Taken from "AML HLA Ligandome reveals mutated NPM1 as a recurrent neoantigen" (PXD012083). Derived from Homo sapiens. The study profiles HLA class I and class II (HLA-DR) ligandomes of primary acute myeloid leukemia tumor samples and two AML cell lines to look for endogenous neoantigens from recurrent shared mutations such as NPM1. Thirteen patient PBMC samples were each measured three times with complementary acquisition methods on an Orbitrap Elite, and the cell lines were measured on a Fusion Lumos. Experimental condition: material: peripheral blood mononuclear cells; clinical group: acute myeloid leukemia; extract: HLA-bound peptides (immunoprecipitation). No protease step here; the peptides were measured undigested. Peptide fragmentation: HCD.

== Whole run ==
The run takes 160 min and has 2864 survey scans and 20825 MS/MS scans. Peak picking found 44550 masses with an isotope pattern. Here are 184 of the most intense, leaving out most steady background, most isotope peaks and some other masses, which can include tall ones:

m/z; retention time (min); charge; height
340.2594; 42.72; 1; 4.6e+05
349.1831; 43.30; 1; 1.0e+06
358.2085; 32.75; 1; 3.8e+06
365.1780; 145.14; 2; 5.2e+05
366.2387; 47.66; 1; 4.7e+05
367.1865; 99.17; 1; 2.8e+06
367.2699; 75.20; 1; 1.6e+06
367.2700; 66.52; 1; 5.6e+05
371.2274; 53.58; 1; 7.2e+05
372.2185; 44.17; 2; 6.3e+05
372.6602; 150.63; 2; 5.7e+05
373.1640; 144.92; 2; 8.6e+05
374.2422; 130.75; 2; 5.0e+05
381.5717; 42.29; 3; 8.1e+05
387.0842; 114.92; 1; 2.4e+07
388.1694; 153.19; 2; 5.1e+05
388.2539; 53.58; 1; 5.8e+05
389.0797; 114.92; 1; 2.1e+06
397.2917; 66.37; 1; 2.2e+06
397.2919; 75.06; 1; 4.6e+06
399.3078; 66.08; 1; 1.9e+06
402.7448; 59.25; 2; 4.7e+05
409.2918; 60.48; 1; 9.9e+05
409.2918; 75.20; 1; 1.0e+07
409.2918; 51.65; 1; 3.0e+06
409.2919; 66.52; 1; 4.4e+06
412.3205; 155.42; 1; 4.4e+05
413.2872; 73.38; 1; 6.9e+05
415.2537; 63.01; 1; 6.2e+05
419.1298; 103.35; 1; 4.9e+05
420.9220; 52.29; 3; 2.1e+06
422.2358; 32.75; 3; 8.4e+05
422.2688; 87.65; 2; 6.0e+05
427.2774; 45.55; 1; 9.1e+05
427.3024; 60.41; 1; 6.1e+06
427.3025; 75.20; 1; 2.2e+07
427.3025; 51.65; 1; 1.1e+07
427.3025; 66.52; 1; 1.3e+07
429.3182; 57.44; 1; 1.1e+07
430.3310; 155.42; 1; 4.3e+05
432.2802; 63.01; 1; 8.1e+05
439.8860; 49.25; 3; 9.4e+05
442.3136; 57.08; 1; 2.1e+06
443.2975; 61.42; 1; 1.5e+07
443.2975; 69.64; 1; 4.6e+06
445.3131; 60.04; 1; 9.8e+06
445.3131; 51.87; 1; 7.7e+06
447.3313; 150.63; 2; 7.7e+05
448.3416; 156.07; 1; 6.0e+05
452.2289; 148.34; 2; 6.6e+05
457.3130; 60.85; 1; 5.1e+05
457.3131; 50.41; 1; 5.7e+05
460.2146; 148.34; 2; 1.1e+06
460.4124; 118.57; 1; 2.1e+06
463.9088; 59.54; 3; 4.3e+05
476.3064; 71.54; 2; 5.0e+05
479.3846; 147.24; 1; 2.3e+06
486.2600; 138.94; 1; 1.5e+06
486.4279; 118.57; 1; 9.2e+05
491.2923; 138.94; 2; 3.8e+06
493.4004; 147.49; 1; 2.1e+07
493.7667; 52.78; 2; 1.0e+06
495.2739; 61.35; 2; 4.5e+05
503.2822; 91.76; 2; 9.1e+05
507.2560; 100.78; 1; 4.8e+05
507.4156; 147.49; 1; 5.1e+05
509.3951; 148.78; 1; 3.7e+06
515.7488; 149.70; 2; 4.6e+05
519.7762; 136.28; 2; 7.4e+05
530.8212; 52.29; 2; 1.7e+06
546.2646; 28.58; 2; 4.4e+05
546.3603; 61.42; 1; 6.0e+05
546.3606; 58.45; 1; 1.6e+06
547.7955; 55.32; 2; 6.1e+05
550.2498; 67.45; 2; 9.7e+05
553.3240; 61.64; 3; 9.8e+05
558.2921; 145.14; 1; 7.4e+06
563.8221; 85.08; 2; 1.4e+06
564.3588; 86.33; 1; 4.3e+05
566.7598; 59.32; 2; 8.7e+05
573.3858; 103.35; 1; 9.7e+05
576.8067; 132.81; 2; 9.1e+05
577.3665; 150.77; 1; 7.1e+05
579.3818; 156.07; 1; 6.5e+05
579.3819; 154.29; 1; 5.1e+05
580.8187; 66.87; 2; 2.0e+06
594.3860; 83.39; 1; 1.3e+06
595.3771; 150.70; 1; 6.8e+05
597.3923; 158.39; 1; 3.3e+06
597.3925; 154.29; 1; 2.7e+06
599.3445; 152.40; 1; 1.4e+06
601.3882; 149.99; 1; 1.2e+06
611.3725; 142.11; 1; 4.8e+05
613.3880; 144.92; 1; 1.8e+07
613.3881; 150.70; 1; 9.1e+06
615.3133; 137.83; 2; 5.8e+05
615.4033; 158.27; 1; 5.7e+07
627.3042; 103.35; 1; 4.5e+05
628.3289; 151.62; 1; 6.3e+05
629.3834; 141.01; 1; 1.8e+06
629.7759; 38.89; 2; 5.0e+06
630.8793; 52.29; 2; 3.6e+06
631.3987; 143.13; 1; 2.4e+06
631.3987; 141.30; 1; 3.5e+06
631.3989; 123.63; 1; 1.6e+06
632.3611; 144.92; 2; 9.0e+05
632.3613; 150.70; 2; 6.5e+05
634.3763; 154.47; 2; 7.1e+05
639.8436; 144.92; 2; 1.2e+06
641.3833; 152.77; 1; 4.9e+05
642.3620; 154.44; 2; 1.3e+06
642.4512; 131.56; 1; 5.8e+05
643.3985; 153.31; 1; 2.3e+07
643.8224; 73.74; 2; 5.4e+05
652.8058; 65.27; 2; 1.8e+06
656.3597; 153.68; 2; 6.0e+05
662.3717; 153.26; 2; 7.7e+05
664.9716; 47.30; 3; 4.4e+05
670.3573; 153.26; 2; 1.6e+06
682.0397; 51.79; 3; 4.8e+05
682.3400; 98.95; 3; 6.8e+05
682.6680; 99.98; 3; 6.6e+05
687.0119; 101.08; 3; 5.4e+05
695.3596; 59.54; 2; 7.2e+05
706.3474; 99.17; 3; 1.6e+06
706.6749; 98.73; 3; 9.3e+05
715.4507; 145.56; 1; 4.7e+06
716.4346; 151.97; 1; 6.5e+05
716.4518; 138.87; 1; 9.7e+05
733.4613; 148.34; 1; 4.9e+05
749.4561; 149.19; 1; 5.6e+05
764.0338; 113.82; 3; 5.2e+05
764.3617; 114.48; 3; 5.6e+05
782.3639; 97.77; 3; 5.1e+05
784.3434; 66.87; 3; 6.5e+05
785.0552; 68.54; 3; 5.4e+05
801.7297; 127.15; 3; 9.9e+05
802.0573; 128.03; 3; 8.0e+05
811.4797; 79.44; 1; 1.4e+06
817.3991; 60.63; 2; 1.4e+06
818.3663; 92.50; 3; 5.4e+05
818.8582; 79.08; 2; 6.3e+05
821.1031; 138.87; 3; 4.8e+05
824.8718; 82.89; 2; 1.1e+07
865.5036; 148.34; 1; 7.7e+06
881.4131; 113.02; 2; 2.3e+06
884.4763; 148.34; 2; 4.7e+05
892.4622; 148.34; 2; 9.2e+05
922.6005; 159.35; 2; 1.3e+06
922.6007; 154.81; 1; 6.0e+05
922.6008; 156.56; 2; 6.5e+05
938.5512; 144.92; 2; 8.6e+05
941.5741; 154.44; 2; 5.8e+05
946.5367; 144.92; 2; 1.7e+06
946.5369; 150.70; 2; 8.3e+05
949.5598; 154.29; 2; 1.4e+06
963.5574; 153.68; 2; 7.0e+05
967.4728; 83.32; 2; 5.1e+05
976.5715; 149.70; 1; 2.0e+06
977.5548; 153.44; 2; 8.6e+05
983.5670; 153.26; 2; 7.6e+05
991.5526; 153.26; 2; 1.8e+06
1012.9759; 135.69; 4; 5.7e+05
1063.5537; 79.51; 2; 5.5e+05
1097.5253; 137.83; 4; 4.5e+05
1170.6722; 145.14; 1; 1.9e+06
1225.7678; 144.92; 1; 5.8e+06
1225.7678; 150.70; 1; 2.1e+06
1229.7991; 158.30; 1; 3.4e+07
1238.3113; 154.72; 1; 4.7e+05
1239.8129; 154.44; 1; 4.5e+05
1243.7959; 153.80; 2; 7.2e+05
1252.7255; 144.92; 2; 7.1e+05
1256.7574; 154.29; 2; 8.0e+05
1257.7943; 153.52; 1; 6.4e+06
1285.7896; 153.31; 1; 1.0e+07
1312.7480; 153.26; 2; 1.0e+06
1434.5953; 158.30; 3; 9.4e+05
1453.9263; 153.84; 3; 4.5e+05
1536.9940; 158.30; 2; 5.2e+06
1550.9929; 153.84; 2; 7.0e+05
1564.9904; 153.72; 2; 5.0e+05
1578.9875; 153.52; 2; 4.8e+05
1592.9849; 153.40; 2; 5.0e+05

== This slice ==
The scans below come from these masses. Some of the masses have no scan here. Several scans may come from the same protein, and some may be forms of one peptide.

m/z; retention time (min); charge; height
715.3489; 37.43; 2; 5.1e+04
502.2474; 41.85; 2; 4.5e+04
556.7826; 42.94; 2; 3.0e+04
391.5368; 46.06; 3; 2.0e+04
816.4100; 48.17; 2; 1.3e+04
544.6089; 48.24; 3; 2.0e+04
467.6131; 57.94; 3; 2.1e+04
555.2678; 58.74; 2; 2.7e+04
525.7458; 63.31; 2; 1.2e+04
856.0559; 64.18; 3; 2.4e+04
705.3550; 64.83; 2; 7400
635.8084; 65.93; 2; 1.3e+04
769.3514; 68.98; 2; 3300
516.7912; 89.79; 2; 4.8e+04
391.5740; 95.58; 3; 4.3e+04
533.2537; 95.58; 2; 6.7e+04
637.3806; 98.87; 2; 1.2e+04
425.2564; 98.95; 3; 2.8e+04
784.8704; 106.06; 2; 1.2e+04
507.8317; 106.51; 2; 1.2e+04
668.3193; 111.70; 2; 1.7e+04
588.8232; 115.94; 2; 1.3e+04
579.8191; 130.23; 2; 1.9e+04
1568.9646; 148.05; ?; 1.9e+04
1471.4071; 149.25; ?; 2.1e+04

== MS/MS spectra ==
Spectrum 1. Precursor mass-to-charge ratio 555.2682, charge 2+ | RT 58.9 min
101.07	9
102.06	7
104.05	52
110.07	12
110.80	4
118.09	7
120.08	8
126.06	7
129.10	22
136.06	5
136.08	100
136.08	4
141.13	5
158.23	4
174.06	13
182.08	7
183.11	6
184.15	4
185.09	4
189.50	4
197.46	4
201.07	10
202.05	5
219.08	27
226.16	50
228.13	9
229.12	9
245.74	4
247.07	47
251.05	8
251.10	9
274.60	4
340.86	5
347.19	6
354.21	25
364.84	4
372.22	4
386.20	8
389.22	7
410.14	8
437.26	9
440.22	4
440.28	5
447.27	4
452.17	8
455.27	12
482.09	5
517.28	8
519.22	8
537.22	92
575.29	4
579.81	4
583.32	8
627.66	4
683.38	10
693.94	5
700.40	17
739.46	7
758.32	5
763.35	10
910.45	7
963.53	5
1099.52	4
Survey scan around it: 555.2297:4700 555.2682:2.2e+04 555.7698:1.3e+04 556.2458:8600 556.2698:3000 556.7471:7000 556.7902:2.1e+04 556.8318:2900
Fragment assignments:
Y immonium	136.08
M immonium	104.05
b2	247.07
a2	219.08
internal PKQ	354.21
y6	700.40
y6-NH3	683.38
b6	763.35
y2-NH3	229.12
y2-H2O	228.13
Q immonium	101.07
internal PKQTQ	583.32
b3	410.14
internal YPKQ	517.28
y1	118.09
internal YPK	389.22
y3	347.19
Top hit: MDYPKQTQV, strong, 85%
Protein: Gelsolin (GSN, P06396)

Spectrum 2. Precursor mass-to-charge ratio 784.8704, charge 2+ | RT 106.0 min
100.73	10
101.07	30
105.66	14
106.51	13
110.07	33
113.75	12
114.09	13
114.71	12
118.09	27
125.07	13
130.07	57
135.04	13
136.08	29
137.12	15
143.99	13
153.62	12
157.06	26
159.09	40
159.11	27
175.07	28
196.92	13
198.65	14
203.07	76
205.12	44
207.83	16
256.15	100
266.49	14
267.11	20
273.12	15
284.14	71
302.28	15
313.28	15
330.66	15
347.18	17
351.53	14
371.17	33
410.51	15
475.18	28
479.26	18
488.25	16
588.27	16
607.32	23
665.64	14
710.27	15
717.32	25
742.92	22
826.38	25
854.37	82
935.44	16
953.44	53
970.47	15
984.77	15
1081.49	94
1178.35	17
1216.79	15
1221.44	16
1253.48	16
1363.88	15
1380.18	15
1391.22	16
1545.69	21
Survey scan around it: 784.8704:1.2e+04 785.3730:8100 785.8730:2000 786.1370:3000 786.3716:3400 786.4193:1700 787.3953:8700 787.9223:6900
Fragment assignments:
b10	1081.49
b8	854.37
b2	203.07
b9	953.44
y2	205.12
W immonium	159.09
H immonium	110.07
internal PWS	371.17
Q immonium	101.07
b5	475.18
a2	175.07
y1	118.09
b7	717.32
internal LEHV	479.26
b6	588.27
y4	488.25
internal SGQ	273.12
Top hit: SDSGQLEHVQPWSV, very strong, 99%
Protein: ATP-dependent 6-phosphofructokinase, platelet type (PFKP, Q01813)

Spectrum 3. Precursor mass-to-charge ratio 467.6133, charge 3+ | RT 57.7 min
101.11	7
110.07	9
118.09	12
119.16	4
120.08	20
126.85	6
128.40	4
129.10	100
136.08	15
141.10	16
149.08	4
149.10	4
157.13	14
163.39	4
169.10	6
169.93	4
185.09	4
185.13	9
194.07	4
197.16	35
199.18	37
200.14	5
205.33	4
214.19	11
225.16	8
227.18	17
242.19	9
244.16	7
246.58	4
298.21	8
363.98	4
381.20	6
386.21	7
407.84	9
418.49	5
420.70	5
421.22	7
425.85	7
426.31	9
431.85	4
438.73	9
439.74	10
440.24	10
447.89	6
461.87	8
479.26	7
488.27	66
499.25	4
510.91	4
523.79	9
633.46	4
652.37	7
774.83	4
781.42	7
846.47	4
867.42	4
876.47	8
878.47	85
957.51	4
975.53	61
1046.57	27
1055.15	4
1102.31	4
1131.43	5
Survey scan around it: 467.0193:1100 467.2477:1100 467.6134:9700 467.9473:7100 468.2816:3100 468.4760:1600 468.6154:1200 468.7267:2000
Fragment assignments:
y7	878.47
y8++	488.27
y8	975.53
internal II-CO	199.18
y9	1046.57
internal II	227.18
internal AP-CO	141.10
Y immonium	136.08
internal IA-CO	157.13
y1	118.09
a2	214.19
y7++ 13C	440.24
y7++	439.74
y9++	523.79
internal IA	185.13
b4	426.31
b2	242.19
b2-NH3	225.16
internal IIA	298.21
y8-H2O++	479.26
y6	781.42
a1	101.11
y5	652.37
internal AP	169.10
y8-H2O	957.51
Top hit: KIIAPPERKYSV, very strong, 99%
Protein: Actin, cytoplasmic 1 (ACTB, P60709) (or a close relative)

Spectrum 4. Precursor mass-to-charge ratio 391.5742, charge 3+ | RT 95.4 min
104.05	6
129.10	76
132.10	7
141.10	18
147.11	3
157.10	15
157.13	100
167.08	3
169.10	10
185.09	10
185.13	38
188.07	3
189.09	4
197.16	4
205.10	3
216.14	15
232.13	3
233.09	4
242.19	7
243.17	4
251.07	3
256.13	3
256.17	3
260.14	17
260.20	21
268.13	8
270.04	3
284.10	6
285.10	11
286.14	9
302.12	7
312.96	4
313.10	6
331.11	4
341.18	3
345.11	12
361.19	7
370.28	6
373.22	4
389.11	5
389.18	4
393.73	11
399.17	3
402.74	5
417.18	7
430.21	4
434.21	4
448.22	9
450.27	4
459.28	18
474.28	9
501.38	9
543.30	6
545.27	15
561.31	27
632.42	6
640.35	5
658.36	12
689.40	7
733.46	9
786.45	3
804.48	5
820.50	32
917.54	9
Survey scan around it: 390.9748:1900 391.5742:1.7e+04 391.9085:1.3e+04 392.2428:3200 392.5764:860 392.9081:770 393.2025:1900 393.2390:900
Fragment assignments:
a2	157.13
b2	185.13
y7	820.50
y2	260.20
y8++	459.28
internal PSTMK	545.27
internal PSTMKI	658.36
y4	501.38
internal PST	286.14
internal TMKI	474.28
internal STMK	448.22
y8	917.54
y6	733.46
internal PST-H2O	268.13
y1	132.10
internal TMK	361.19
internal PSTM	417.18
y2-H2O	242.19
y5	632.42
M immonium	104.05
internal KIK	370.28
y8-H2O++	450.27
y2-NH3	243.17
internal MKI	373.22
internal APS	256.13
b3	256.17
Top hit: ALAPSTMKIKI, very strong, 99%
Protein: Actin, cytoplasmic 1 (ACTB, P60709) (or a close relative)

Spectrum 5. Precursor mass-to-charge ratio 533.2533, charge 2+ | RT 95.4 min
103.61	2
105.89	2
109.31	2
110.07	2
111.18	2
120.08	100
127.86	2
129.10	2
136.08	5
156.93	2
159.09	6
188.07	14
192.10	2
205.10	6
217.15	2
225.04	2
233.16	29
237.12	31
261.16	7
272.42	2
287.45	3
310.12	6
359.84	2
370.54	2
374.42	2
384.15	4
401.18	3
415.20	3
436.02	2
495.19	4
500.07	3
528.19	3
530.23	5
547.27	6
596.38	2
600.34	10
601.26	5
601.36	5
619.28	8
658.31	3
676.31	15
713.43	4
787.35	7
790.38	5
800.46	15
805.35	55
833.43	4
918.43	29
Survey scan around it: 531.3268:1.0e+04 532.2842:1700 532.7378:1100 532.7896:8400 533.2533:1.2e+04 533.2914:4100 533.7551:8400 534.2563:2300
Fragment assignments:
F immonium	120.08
y6	805.35
y7	918.43
a2	233.16
y5	676.31
y6-H2O	787.35
b2	261.16
y1	205.10
W immonium	159.09
y4	547.27
b6	790.38
y4-NH3	530.23
internal EER	415.20
internal ERD	401.18
Top hit: FLEERDAW, very strong, 98%
Protein: Pleckstrin (PLEK, P08567)

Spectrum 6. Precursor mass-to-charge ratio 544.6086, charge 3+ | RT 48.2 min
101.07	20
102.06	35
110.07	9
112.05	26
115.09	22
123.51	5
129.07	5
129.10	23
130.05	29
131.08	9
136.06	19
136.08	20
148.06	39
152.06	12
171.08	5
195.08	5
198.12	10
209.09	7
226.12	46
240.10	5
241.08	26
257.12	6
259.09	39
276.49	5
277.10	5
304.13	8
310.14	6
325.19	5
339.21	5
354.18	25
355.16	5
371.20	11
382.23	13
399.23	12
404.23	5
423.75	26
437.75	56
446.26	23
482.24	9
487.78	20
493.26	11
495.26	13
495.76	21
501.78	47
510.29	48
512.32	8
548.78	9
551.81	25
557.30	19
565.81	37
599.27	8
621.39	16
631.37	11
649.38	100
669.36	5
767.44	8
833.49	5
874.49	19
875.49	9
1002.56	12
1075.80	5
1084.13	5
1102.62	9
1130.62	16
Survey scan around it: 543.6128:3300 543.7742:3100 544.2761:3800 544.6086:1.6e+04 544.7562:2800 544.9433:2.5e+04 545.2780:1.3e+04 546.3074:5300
Fragment assignments:
b5	649.38
b7++	437.75
b8++	501.78
internal PQ	226.12
y2-H2O	259.09
y1	148.06
b9++	565.81
a1	102.06
y1-H2O	130.05
internal PQQ	354.18
Q immonium	101.07
b7	874.49
b9-NH3++	557.30
a5	621.39
b9	1130.62
b3	399.23
b8	1002.56
b8-NH3++	493.26
b5-H2O	631.37
internal PQ-CO	198.12
H immonium	110.07
a9	1102.62
internal PQQQ	482.24
b4	512.32
internal QQ	257.12
y2	277.10
b5++	325.19
b11-H2O++	669.36
Top hit: ELRIHPQQQPQEE, very strong, 99%
Protein: Neutrophil cytosol factor 2 (NCF2, P19878)

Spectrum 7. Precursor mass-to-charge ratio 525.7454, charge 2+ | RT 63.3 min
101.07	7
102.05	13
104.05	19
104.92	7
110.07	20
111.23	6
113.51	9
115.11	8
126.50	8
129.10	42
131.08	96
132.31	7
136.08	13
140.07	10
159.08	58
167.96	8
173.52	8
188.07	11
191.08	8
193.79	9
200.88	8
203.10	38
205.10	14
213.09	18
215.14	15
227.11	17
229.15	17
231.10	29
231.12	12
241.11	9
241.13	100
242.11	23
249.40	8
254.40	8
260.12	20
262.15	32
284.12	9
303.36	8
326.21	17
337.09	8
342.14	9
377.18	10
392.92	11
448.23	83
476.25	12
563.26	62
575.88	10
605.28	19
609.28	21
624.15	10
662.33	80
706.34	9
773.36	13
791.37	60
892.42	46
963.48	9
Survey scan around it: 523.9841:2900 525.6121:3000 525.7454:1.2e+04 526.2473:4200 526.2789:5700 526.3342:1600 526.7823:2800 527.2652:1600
Fragment assignments:
a2	131.08
y3	448.23
y5	662.33
y4	563.26
y6	791.37
b2	159.08
y7	892.42
internal TE-CO	203.10
internal TE	231.10
b3-H2O	242.11
b3	260.12
internal TE-H2O	213.09
y1	205.10
E immonium	102.05
y6-H2O	773.36
Top hit: SATEVDSRW, very strong, 99%
Protein: Microtubule-actin cross-linking factor 1, isoforms 1/2/3/4/5 (MACF1, Q9UPN3)

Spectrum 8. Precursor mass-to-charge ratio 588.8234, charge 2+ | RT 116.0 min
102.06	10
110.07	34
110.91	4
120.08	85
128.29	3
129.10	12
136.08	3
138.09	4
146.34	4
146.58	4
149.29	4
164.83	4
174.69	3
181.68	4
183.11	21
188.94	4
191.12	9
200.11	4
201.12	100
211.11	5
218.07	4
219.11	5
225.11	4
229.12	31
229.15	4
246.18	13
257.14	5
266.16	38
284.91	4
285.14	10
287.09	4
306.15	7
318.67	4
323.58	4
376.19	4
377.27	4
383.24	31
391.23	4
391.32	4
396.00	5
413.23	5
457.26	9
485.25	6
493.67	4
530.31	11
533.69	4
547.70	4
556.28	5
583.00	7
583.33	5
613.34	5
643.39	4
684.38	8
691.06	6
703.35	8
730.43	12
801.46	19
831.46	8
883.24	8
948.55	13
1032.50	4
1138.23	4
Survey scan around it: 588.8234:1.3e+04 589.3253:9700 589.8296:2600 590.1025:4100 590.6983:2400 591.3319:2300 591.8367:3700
Fragment assignments:
a2	201.12
F immonium	120.08
internal HK	266.16
H immonium	110.07
b2	229.12
y3	383.24
y7	801.46
y2	246.18
y8	948.55
y6	730.43
y4	530.31
internal FH	285.14
a1	102.06
internal FA-CO	191.12
internal FAS	306.15
internal SLFH	485.25
internal FH-CO	257.14
internal FHK	413.23
internal FA	219.11
b2-H2O	211.11
y5	643.39
y2-NH3	229.15
b3	376.19
Top hit: EVFASLFHKV, very strong, 99%
Protein: Inverted formin-2 (INF2, Q27J81)

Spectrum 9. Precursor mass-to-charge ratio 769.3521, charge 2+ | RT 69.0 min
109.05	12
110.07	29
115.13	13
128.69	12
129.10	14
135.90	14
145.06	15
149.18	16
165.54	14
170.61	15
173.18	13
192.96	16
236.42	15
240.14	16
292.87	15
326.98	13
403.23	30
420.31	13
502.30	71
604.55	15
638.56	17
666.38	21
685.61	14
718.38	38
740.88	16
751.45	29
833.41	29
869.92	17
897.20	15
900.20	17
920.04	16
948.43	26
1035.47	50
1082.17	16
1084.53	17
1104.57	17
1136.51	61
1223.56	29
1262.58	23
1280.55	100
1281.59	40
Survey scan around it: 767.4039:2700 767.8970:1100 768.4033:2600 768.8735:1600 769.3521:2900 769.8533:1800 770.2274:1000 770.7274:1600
Fragment assignments:
y12	1280.55
y4	502.30
y10	1136.51
y9	1035.47
y6	718.38
y3	403.23
y7	833.41
y11	1223.56
y8	948.43
y12-H2O	1262.58
b3-H2O	240.14
b2	145.06
Top hit: SGLGSTSDDTDVREV, very strong, 99%
Protein: GTPase-activating protein and VPS9 domain-containing protein 1 (GAPVD1, Q14C86)

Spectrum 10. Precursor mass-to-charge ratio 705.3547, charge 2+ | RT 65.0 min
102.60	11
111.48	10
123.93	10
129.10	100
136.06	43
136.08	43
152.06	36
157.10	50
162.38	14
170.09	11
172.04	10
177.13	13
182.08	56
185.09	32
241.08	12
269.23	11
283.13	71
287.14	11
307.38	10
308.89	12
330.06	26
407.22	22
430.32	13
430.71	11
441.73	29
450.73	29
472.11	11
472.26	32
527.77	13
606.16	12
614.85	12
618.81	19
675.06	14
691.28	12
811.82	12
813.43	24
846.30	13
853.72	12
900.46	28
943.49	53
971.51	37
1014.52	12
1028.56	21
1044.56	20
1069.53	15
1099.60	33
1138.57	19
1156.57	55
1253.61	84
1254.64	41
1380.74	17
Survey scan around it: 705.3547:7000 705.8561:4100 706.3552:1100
Fragment assignments:
a2	129.10
y12	1253.61
y2	283.13
y1	182.08
y11	1156.57
b2	157.10
Y immonium	136.08
y10	1069.53
Top hit: GVPSTGRISNSATY, strong, 90%
Protein: PDZ and LIM domain protein 5 (PDLIM5, Q96HC4)

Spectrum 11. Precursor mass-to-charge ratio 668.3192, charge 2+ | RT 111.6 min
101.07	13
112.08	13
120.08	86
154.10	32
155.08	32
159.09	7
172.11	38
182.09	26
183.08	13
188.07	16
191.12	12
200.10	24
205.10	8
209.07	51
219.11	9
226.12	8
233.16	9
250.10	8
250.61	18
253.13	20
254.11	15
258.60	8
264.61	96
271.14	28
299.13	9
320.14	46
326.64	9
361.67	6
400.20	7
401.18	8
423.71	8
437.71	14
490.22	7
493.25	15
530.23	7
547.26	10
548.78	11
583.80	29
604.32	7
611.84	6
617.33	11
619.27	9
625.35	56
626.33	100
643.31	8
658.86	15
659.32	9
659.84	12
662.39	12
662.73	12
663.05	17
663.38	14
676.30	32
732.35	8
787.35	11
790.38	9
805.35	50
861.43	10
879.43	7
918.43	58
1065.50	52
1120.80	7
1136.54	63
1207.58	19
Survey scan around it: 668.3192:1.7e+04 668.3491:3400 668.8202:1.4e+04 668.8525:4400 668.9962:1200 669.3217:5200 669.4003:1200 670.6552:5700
Against scan 5, this peptide measures about 270.13 Da heavier. Shared peaks include scan 5's y1, y4, y5, y6 and y7.
Fragment assignments:
F immonium	120.08
y9	1136.54
y7	918.43
y8	1065.50
y6	805.35
a2	172.11
y5	676.30
b3	271.14
b2-H2O	182.09
b2	200.10
b3-H2O	253.13
y10	1207.58
b3-NH3	254.11
b2-NH3	183.08
a1	101.07
internal AF-CO	191.12
y4	547.26
internal AF	219.11
b6-NH3	643.31
b4-NH3	401.18
y1	205.10
b4-H2O	400.20
y4-NH3	530.23
W immonium	159.09
Top hit: QAAFLEERDAW, very strong, 99%
Protein: Pleckstrin (PLEK, P08567)

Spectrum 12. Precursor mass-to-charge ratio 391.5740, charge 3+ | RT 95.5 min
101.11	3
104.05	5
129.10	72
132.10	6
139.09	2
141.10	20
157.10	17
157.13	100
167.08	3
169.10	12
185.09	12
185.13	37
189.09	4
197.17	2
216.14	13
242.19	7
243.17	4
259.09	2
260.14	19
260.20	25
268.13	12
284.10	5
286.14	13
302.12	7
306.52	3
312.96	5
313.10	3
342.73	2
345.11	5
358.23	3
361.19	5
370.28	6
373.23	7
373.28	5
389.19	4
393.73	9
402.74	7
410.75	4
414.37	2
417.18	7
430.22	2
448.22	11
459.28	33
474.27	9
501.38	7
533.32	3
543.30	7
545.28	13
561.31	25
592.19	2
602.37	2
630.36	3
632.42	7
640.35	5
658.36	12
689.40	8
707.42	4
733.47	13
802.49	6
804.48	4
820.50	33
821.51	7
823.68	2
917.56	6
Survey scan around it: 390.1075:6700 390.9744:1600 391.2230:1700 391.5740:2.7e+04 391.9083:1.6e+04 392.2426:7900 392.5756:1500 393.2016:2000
Same precursor as scan 4 and at about the same time. The peaks in common include scan 4's y1, y2, y4, y5, y6, y7, y8 and y8++.
Fragment assignments:
a2	157.13
b2	185.13
y7	820.50
y8++	459.28
y2	260.20
internal AP-CO	141.10
internal MK	260.14
internal PS-CO	157.10
internal PST	286.14
internal PSTMK	545.28
y6	733.47
internal PS	185.09
internal PST-H2O	268.13
internal PSTMKI	658.36
internal AP	169.10
internal STMK	448.22
y4	501.38
y5	632.42
internal MKI	373.23
y2-H2O	242.19
internal PSTM	417.18
internal KIK	370.28
y1	132.10
y7-H2O	802.49
y8	917.56
y3	373.28
M immonium	104.05
internal TMK	361.19
y7++	410.75
y2-NH3	243.17
internal ST	189.09
internal PS-H2O	167.08
y6-H2O++	358.23
y8+++	306.52
K immonium	101.11
Top hit: ALAPSTMKIKI, very strong, 99%
Protein: Actin, cytoplasmic 1 (ACTB, P60709) (or a close relative)

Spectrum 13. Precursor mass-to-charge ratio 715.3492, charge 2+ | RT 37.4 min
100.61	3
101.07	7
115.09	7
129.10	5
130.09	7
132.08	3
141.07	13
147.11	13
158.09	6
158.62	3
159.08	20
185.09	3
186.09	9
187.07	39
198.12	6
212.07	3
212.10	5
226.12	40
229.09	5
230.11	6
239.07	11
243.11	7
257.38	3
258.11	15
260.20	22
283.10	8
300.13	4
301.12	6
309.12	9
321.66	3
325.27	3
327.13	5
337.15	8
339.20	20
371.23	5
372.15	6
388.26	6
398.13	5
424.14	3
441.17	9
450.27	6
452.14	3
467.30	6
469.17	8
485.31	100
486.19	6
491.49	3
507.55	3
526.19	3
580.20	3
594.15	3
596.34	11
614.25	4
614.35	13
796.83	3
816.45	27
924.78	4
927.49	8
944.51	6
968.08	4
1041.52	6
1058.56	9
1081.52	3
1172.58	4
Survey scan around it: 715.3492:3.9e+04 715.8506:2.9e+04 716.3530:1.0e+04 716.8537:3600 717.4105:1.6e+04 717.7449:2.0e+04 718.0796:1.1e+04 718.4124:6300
Fragment assignments:
y4	485.31
internal PQ	226.12
b2	187.07
y7	816.45
y2	260.20
internal PQL	339.20
a2	159.08
b3	258.11
y5	614.35
y1	147.11
y5-H2O	596.34
internal AN	186.09
y9	1058.56
b5-NH3	469.17
y8-NH3	927.49
Q immonium	101.07
internal NQ	243.11
y1-NH3	130.09
b4	372.15
y4-H2O	467.30
y3	388.26
internal DAN	301.12
internal AN-CO	158.09
y8	944.51
y9-NH3	1041.52
b5	486.19
internal PQ-CO	198.12
a3	230.11
internal NN	229.09
y3-NH3	371.23
y1-H2O	129.10
y10	1172.58
internal ANN	300.13
b6	614.25
Top hit: ADANNQTTEPQLK, very strong, 99%
Protein: Neutrophil cytosol factor 2 (NCF2, P19878)

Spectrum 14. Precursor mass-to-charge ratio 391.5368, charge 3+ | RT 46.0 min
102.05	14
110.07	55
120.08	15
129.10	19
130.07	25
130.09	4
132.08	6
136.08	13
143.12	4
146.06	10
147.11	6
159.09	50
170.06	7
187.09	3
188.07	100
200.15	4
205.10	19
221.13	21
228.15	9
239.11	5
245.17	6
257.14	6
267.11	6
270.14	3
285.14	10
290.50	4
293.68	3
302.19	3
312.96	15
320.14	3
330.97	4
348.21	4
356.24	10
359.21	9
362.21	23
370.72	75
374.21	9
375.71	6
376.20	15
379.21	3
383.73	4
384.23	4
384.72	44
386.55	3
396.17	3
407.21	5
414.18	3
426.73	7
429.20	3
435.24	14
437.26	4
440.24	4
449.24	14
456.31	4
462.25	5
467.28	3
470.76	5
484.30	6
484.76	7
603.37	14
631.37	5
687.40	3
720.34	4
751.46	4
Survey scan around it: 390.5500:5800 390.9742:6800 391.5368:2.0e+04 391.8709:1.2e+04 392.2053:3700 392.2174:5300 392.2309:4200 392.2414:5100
Fragment assignments:
H immonium	110.07
W immonium	159.09
b6++	384.72
y1	205.10
F immonium	120.08
b6-NH3++	376.20
b7++	449.24
E immonium	102.05
a5	603.37
b3	356.24
b2	228.15
b8++	484.76
b6-H2O++	375.71
b4	484.30
b5	631.37
b7-H2O++	440.24
a2	200.15
a4	456.31
y1-H2O	187.09
b4-NH3	467.28
Top hit: RAKQFHEAW, very strong, 99%
Protein: Microtubule-actin cross-linking factor 1, isoforms 1/2/3/4/5 (MACF1, Q9UPN3) (or a close relative)

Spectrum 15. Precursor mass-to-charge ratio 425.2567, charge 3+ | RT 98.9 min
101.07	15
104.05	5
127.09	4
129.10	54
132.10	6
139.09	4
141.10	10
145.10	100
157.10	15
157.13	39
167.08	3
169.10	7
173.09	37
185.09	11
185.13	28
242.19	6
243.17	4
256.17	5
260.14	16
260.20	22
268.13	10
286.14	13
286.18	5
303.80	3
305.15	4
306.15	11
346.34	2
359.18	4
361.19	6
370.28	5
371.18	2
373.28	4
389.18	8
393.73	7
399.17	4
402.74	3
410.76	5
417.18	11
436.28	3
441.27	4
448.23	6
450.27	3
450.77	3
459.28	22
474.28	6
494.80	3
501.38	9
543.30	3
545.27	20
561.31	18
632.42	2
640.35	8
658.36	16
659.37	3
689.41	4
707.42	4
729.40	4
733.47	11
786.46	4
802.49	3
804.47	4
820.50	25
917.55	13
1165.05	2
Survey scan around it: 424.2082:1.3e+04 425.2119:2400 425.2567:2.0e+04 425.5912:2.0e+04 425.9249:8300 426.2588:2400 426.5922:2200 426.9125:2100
Relative to scan 4, this peptide measures about 101.05 Da heavier. Recurring here: scan 4's y1, y2, y4, y5, y6, y7, y8 and y8++. Shifted by that mass: scan 4's b2 to 286.18 (b3 here).
Fragment assignments:
a2	145.10
internal AL-CO	157.13
b2	173.09
internal AL	185.13
y7	820.50
y8++	459.28
y2	260.20
internal PSTMK	545.27
internal MK	260.14
internal PS-CO	157.10
internal PST	286.14
y8	917.55
internal PS	185.09
internal PSTM	417.18
y6	733.47
internal PST-H2O	268.13
internal AP-CO	141.10
y4	501.38
internal AP	169.10
y2-H2O	242.19
internal TMKI	474.28
y1	132.10
internal STMK	448.23
internal TMK	361.19
b3	286.18
M immonium	104.05
y7++	410.76
internal KIK	370.28
internal ALA	256.17
y2-NH3	243.17
y3	373.28
internal PS-H2O	167.08
y8-NH3++	450.77
y7-H2O	802.49
y9++	494.80
y8-H2O++	450.27
y5	632.42
Top hit: TALAPSTMKIKI, very strong, 99%
Protein: Actin, cytoplasmic 1 (ACTB, P60709) (or a close relative)

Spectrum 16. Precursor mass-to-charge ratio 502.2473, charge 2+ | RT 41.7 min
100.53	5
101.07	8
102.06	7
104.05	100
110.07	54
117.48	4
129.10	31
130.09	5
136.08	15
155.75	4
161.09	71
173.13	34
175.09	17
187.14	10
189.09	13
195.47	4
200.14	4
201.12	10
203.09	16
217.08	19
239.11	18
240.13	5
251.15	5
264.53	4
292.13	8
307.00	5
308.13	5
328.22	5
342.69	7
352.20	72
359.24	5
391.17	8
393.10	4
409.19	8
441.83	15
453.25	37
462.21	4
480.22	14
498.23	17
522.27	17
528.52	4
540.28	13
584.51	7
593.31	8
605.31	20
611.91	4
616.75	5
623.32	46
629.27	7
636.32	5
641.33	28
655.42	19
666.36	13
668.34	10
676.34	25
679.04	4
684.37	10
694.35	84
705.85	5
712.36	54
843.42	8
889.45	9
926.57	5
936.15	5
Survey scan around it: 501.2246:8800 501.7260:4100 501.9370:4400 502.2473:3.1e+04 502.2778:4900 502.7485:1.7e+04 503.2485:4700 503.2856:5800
Fragment assignments:
M immonium	104.05
b7-H2O	694.35
b3	352.20
y2	161.09
H immonium	110.07
b7	712.36
b6-H2O	623.32
b4	453.25
b6	641.33
internal HT	239.11
b5-H2O	522.27
internal AM-CO	175.09
internal AM	203.09
internal TS	189.09
b5	540.28
a2	187.14
a7	684.37
y3	292.13
internal LH	251.15
Top hit: TLHTSTAMAA, very strong, 99%
Protein: Gelsolin (GSN, P06396)

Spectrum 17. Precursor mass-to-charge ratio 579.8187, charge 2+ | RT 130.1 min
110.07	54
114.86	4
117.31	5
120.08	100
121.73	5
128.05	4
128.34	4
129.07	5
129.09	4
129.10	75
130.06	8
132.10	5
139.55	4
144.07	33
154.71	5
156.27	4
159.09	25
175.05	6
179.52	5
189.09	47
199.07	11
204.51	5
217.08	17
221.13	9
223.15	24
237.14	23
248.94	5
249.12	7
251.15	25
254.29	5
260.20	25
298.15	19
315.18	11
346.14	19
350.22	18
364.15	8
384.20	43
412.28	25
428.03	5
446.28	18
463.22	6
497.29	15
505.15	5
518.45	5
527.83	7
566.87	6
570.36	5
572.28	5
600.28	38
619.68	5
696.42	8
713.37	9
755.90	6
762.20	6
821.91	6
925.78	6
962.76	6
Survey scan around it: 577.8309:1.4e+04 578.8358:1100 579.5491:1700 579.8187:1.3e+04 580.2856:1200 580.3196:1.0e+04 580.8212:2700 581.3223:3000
Fragment assignments:
F immonium	120.08
H immonium	110.07
a2	189.09
internal FVH	384.20
b5	600.28
y2	260.20
internal HI	251.15
W immonium	159.09
internal HI-CO	223.15
internal VH	237.14
b3-H2O	346.14
y3	446.28
internal VHI	350.22
b2	217.08
internal FVHI	497.29
internal WK	315.18
b2-H2O	199.07
b6	713.37
internal TF-CO	221.13
y5	696.42
b3	364.15
internal TF	249.12
b4	463.22
y1	132.10
a5	572.28
Top hit: DTFVHIWKL, very strong, 99%
Protein: WD repeat-containing protein 54 (WDR54, Q9H977)

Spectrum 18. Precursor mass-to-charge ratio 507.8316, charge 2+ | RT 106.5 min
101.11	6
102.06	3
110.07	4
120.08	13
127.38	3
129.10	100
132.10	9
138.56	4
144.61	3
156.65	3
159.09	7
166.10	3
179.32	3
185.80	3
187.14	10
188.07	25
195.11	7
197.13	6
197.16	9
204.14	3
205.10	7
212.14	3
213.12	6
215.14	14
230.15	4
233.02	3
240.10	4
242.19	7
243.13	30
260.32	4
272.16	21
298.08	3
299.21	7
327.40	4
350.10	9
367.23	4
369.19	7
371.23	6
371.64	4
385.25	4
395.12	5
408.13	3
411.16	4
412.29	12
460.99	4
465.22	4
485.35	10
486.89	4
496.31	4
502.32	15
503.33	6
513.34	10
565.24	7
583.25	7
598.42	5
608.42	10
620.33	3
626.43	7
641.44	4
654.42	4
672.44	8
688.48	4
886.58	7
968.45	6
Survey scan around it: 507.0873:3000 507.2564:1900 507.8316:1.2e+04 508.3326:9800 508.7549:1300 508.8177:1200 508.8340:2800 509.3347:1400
Fragment assignments:
y2-H2O	243.13
internal TLG	272.16
y4	502.32
internal LGIK	412.29
b5	513.34
a5	485.35
y1	132.10
y6	672.44
y5-H2O++	299.21
y8	886.58
a1	101.11
internal KLE	371.23
b2-NH3	213.12
internal TLGI	385.25
b6	641.44
y6-H2O	654.42
b2	230.15
b5-NH3	496.31
b2-H2O	212.14
E immonium	102.06
Top hit: KTLGIKLEL, strong, 90%
Protein: Microtubule-actin cross-linking factor 1, isoforms 1/2/3/4/5 (MACF1, Q9UPN3)

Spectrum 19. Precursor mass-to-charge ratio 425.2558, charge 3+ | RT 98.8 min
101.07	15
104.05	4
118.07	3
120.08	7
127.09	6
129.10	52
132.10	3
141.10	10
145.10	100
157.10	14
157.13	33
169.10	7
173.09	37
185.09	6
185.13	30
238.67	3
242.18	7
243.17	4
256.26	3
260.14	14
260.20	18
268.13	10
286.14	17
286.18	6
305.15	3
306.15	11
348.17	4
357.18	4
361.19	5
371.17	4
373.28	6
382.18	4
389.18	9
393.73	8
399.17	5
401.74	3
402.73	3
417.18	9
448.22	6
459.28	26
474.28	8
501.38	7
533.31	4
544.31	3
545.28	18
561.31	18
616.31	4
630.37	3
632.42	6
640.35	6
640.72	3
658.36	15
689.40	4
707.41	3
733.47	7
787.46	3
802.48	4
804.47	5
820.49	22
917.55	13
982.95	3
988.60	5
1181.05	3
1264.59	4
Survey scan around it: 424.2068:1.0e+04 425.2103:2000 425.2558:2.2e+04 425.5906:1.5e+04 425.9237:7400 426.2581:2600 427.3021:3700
Same precursor as scan 15 and at about the same time. The peaks in common include scan 15's y2, y3, y4, y5, y6, y7, y8 and y8++.
Fragment assignments:
a2	145.10
b2	173.09
y8++	459.28
y7	820.49
y2	260.20
internal PSTMK	545.28
internal PST	286.14
internal PSTMKI	658.36
y8	917.55
internal PST-H2O	268.13
internal PSTM	417.18
internal TMKI	474.28
y4	501.38
y6	733.47
y2-H2O	242.18
y5	632.42
y3	373.28
internal STMK	448.22
b3	286.18
internal TMK	361.19
M immonium	104.05
y2-NH3	243.17
y7-H2O	802.48
internal APST	357.18
y1	132.10
Top hit: TALAPSTMKIKI, very strong, 99%
Protein: Actin, cytoplasmic 1 (ACTB, P60709) (or a close relative)

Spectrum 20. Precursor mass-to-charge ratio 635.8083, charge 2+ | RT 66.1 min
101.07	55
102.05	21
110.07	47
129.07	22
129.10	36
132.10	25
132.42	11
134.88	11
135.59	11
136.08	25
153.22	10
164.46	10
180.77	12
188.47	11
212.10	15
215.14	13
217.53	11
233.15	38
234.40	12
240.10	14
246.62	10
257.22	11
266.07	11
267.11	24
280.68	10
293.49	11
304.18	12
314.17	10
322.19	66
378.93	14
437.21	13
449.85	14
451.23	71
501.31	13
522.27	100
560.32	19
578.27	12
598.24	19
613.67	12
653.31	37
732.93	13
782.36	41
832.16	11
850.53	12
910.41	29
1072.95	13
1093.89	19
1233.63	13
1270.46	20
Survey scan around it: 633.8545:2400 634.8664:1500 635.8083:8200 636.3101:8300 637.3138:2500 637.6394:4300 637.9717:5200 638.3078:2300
Fragment assignments:
b5	522.27
b4	451.23
b3	322.19
Q immonium	101.07
H immonium	110.07
b7	782.36
y2	233.15
b6	653.31
b8	910.41
y1	132.10
internal HE	267.11
E immonium	102.05
y2-H2O	215.14
b3-H2O	304.18
Top hit: AIHEAMEQQTI, very strong, 99%
Protein: DNA replication licensing factor MCM5 (MCM5, P33992) (or a close relative)

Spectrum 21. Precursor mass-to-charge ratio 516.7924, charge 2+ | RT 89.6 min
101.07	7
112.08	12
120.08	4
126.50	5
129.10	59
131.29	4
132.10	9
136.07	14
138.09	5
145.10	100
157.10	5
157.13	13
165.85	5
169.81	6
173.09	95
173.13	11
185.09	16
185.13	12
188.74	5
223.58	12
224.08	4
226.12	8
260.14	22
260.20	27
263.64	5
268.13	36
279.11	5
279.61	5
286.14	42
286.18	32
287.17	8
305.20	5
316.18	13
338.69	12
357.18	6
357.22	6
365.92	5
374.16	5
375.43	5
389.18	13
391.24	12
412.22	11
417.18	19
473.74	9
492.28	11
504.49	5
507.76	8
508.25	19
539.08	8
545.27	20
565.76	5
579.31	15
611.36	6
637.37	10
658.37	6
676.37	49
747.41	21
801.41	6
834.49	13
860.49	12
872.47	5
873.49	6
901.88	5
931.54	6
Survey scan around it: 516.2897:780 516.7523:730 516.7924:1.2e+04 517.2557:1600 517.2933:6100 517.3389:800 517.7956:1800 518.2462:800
Compared with scan 19, the neutral mass is about 241.18 Da lighter. Shared peaks include scan 19's b2, b3, y1 and y2. Shifted by that mass, divided by the ion's charge: that scan's y5 to 391.24 (y3 here), y6 to 492.28 (y4 here), y7 to 579.31 (y5 here), y8 to 676.37 (y6 here), y8++ to 338.69 (y6++ here).
Fragment assignments:
a2	145.10
b2	173.09
y6	676.37
internal PST	286.14
internal PST-H2O	268.13
b3	286.18
y2	260.20
internal MK	260.14
y7	747.41
internal PSTMK	545.27
internal PSTM	417.18
internal PS	185.09
y5	579.31
internal AL-CO	157.13
internal AL	185.13
y6++	338.69
y8	860.49
y3	391.24
y4	492.28
y1	132.10
y9	931.54
b4	357.22
internal APST	357.18
internal PS-CO	157.10
Top hit: TALAPSTMKI, very strong, 99%
Protein: Actin, cytoplasmic 1 (ACTB, P60709) (or a close relative)

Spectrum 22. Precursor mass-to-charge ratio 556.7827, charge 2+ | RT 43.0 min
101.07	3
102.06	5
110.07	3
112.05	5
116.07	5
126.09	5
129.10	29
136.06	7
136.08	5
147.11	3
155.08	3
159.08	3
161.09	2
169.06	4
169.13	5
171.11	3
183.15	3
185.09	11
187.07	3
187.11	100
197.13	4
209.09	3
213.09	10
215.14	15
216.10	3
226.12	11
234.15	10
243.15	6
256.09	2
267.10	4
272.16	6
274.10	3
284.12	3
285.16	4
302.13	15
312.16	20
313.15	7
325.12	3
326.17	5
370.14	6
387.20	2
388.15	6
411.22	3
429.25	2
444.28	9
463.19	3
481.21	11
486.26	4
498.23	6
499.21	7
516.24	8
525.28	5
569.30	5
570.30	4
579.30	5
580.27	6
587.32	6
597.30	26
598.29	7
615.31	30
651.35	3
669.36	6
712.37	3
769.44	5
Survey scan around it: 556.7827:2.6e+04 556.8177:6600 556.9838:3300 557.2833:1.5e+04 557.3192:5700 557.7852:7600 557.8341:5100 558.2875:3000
Fragment assignments:
y2	187.11
b6	615.31
b6-H2O	597.30
internal PVD	312.16
y3	302.13
internal DP-CO	185.09
internal DP	213.09
b5	516.24
b5-NH3	499.21
b4-H2O	370.14
b5-H2O	498.23
internal NK	243.15
b4	388.15
a6	587.32
internal VP-CO	169.13
a1	102.06
internal VP	197.13
b2-H2O	169.06
b2	187.07
b7	712.37
b3	274.10
a2	159.08
y3-H2O	284.12
internal VPVD	411.22
b3-H2O	256.09
internal SNKV	429.25
internal GSNK	387.20
Top hit: EGSNKVPVDPA, very strong, 99%
Protein: Gelsolin (GSN, P06396)

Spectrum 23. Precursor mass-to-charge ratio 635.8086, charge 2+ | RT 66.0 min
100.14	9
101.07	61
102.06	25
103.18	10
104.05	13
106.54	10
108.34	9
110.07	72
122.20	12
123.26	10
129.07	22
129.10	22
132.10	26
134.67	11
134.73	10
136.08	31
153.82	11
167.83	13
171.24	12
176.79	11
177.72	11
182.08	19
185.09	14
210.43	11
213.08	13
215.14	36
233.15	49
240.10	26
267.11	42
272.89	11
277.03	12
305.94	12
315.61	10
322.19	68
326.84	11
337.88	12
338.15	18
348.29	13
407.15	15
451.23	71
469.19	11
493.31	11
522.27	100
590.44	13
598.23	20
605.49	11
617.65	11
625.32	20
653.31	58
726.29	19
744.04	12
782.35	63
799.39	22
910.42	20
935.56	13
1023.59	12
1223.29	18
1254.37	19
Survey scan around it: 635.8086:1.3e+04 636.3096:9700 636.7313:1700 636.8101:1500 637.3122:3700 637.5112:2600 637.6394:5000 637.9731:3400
The same precursor as scan 20 and at about the same time. Shared peaks include scan 20's b3, b4, b5, b6, b7, y1 and y2.
Fragment assignments:
b5	522.27
H immonium	110.07
b4	451.23
b3	322.19
b7	782.35
Q immonium	101.07
b6	653.31
y2	233.15
internal HE	267.11
y2-H2O	215.14
y1	132.10
E immonium	102.06
a6	625.32
internal HEA	338.15
M immonium	104.05
Top hit: AIHEAMEQQTI, very strong, 99%
Protein: DNA replication licensing factor MCM5 (MCM5, P33992) (or a close relative)

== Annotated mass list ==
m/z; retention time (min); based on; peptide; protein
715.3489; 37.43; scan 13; ADANNQTTEPQLK; NCF2
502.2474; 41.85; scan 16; TLHTSTAMAA; GSN
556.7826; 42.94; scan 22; EGSNKVPVDPA; GSN
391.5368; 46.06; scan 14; RAKQFHEAW; MACF1 (or a close relative)
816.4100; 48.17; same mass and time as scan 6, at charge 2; ELRIHPQQQPQEE; NCF2
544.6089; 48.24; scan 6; ELRIHPQQQPQEE; NCF2
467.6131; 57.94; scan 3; KIIAPPERKYSV; ACTB (or a close relative)
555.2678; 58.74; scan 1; MDYPKQTQV; GSN
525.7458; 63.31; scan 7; SATEVDSRW; MACF1
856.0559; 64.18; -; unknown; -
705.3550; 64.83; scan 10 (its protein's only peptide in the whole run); GVPSTGRISNSATY; PDLIM5 (rests on one peptide)
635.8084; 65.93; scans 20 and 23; AIHEAMEQQTI; MCM5 (or a close relative)
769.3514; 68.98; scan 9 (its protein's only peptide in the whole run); SGLGSTSDDTDVREV; GAPVD1 (rests on one peptide)
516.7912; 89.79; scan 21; TALAPSTMKI; ACTB (or a close relative)
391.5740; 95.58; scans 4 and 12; ALAPSTMKIKI; ACTB (or a close relative)
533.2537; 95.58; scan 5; FLEERDAW; PLEK
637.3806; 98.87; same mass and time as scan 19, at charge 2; TALAPSTMKIKI; ACTB (or a close relative)
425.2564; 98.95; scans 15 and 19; TALAPSTMKIKI; ACTB (or a close relative)
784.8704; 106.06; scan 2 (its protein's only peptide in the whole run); SDSGQLEHVQPWSV; PFKP (rests on one peptide)
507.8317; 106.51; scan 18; KTLGIKLEL; MACF1
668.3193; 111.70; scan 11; QAAFLEERDAW; PLEK
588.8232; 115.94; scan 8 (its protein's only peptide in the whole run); EVFASLFHKV; INF2 (rests on one peptide)
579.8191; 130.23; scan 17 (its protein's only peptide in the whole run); DTFVHIWKL; WDR54 (rests on one peptide)
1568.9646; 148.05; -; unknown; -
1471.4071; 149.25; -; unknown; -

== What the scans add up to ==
- Scans 1, 16 and 22: 3 peptides of Gelsolin (GSN, P06396). These scans cover residues 369-377, 426-435 and 453-463 of its 782 residues.
- Scans 3, 4, 12, 15, 19 and 21: 4 peptides of Actin, cytoplasmic 1 (ACTB, P60709). These scans cover residues 318-339 of its 375 residues. Each could also come from a close relative.
- Scans 5 and 11: 2 peptides of Pleckstrin (PLEK, P08567). These scans cover residues 82-92 of its 350 residues.
- Scans 6 and 13: 2 peptides of Neutrophil cytosol factor 2 (NCF2, P19878). These scans cover residues 298-310 and 445-457 of its 526 residues.
- Scans 7, 14 and 18: 3 peptides of Microtubule-actin cross-linking factor 1, isoforms 1/2/3/4/5 (MACF1, Q9UPN3). These scans cover residues 308-316, 2210-2218 and 6552-6560 of its 7388 residues. 1 of the peptides could also come from a close relative.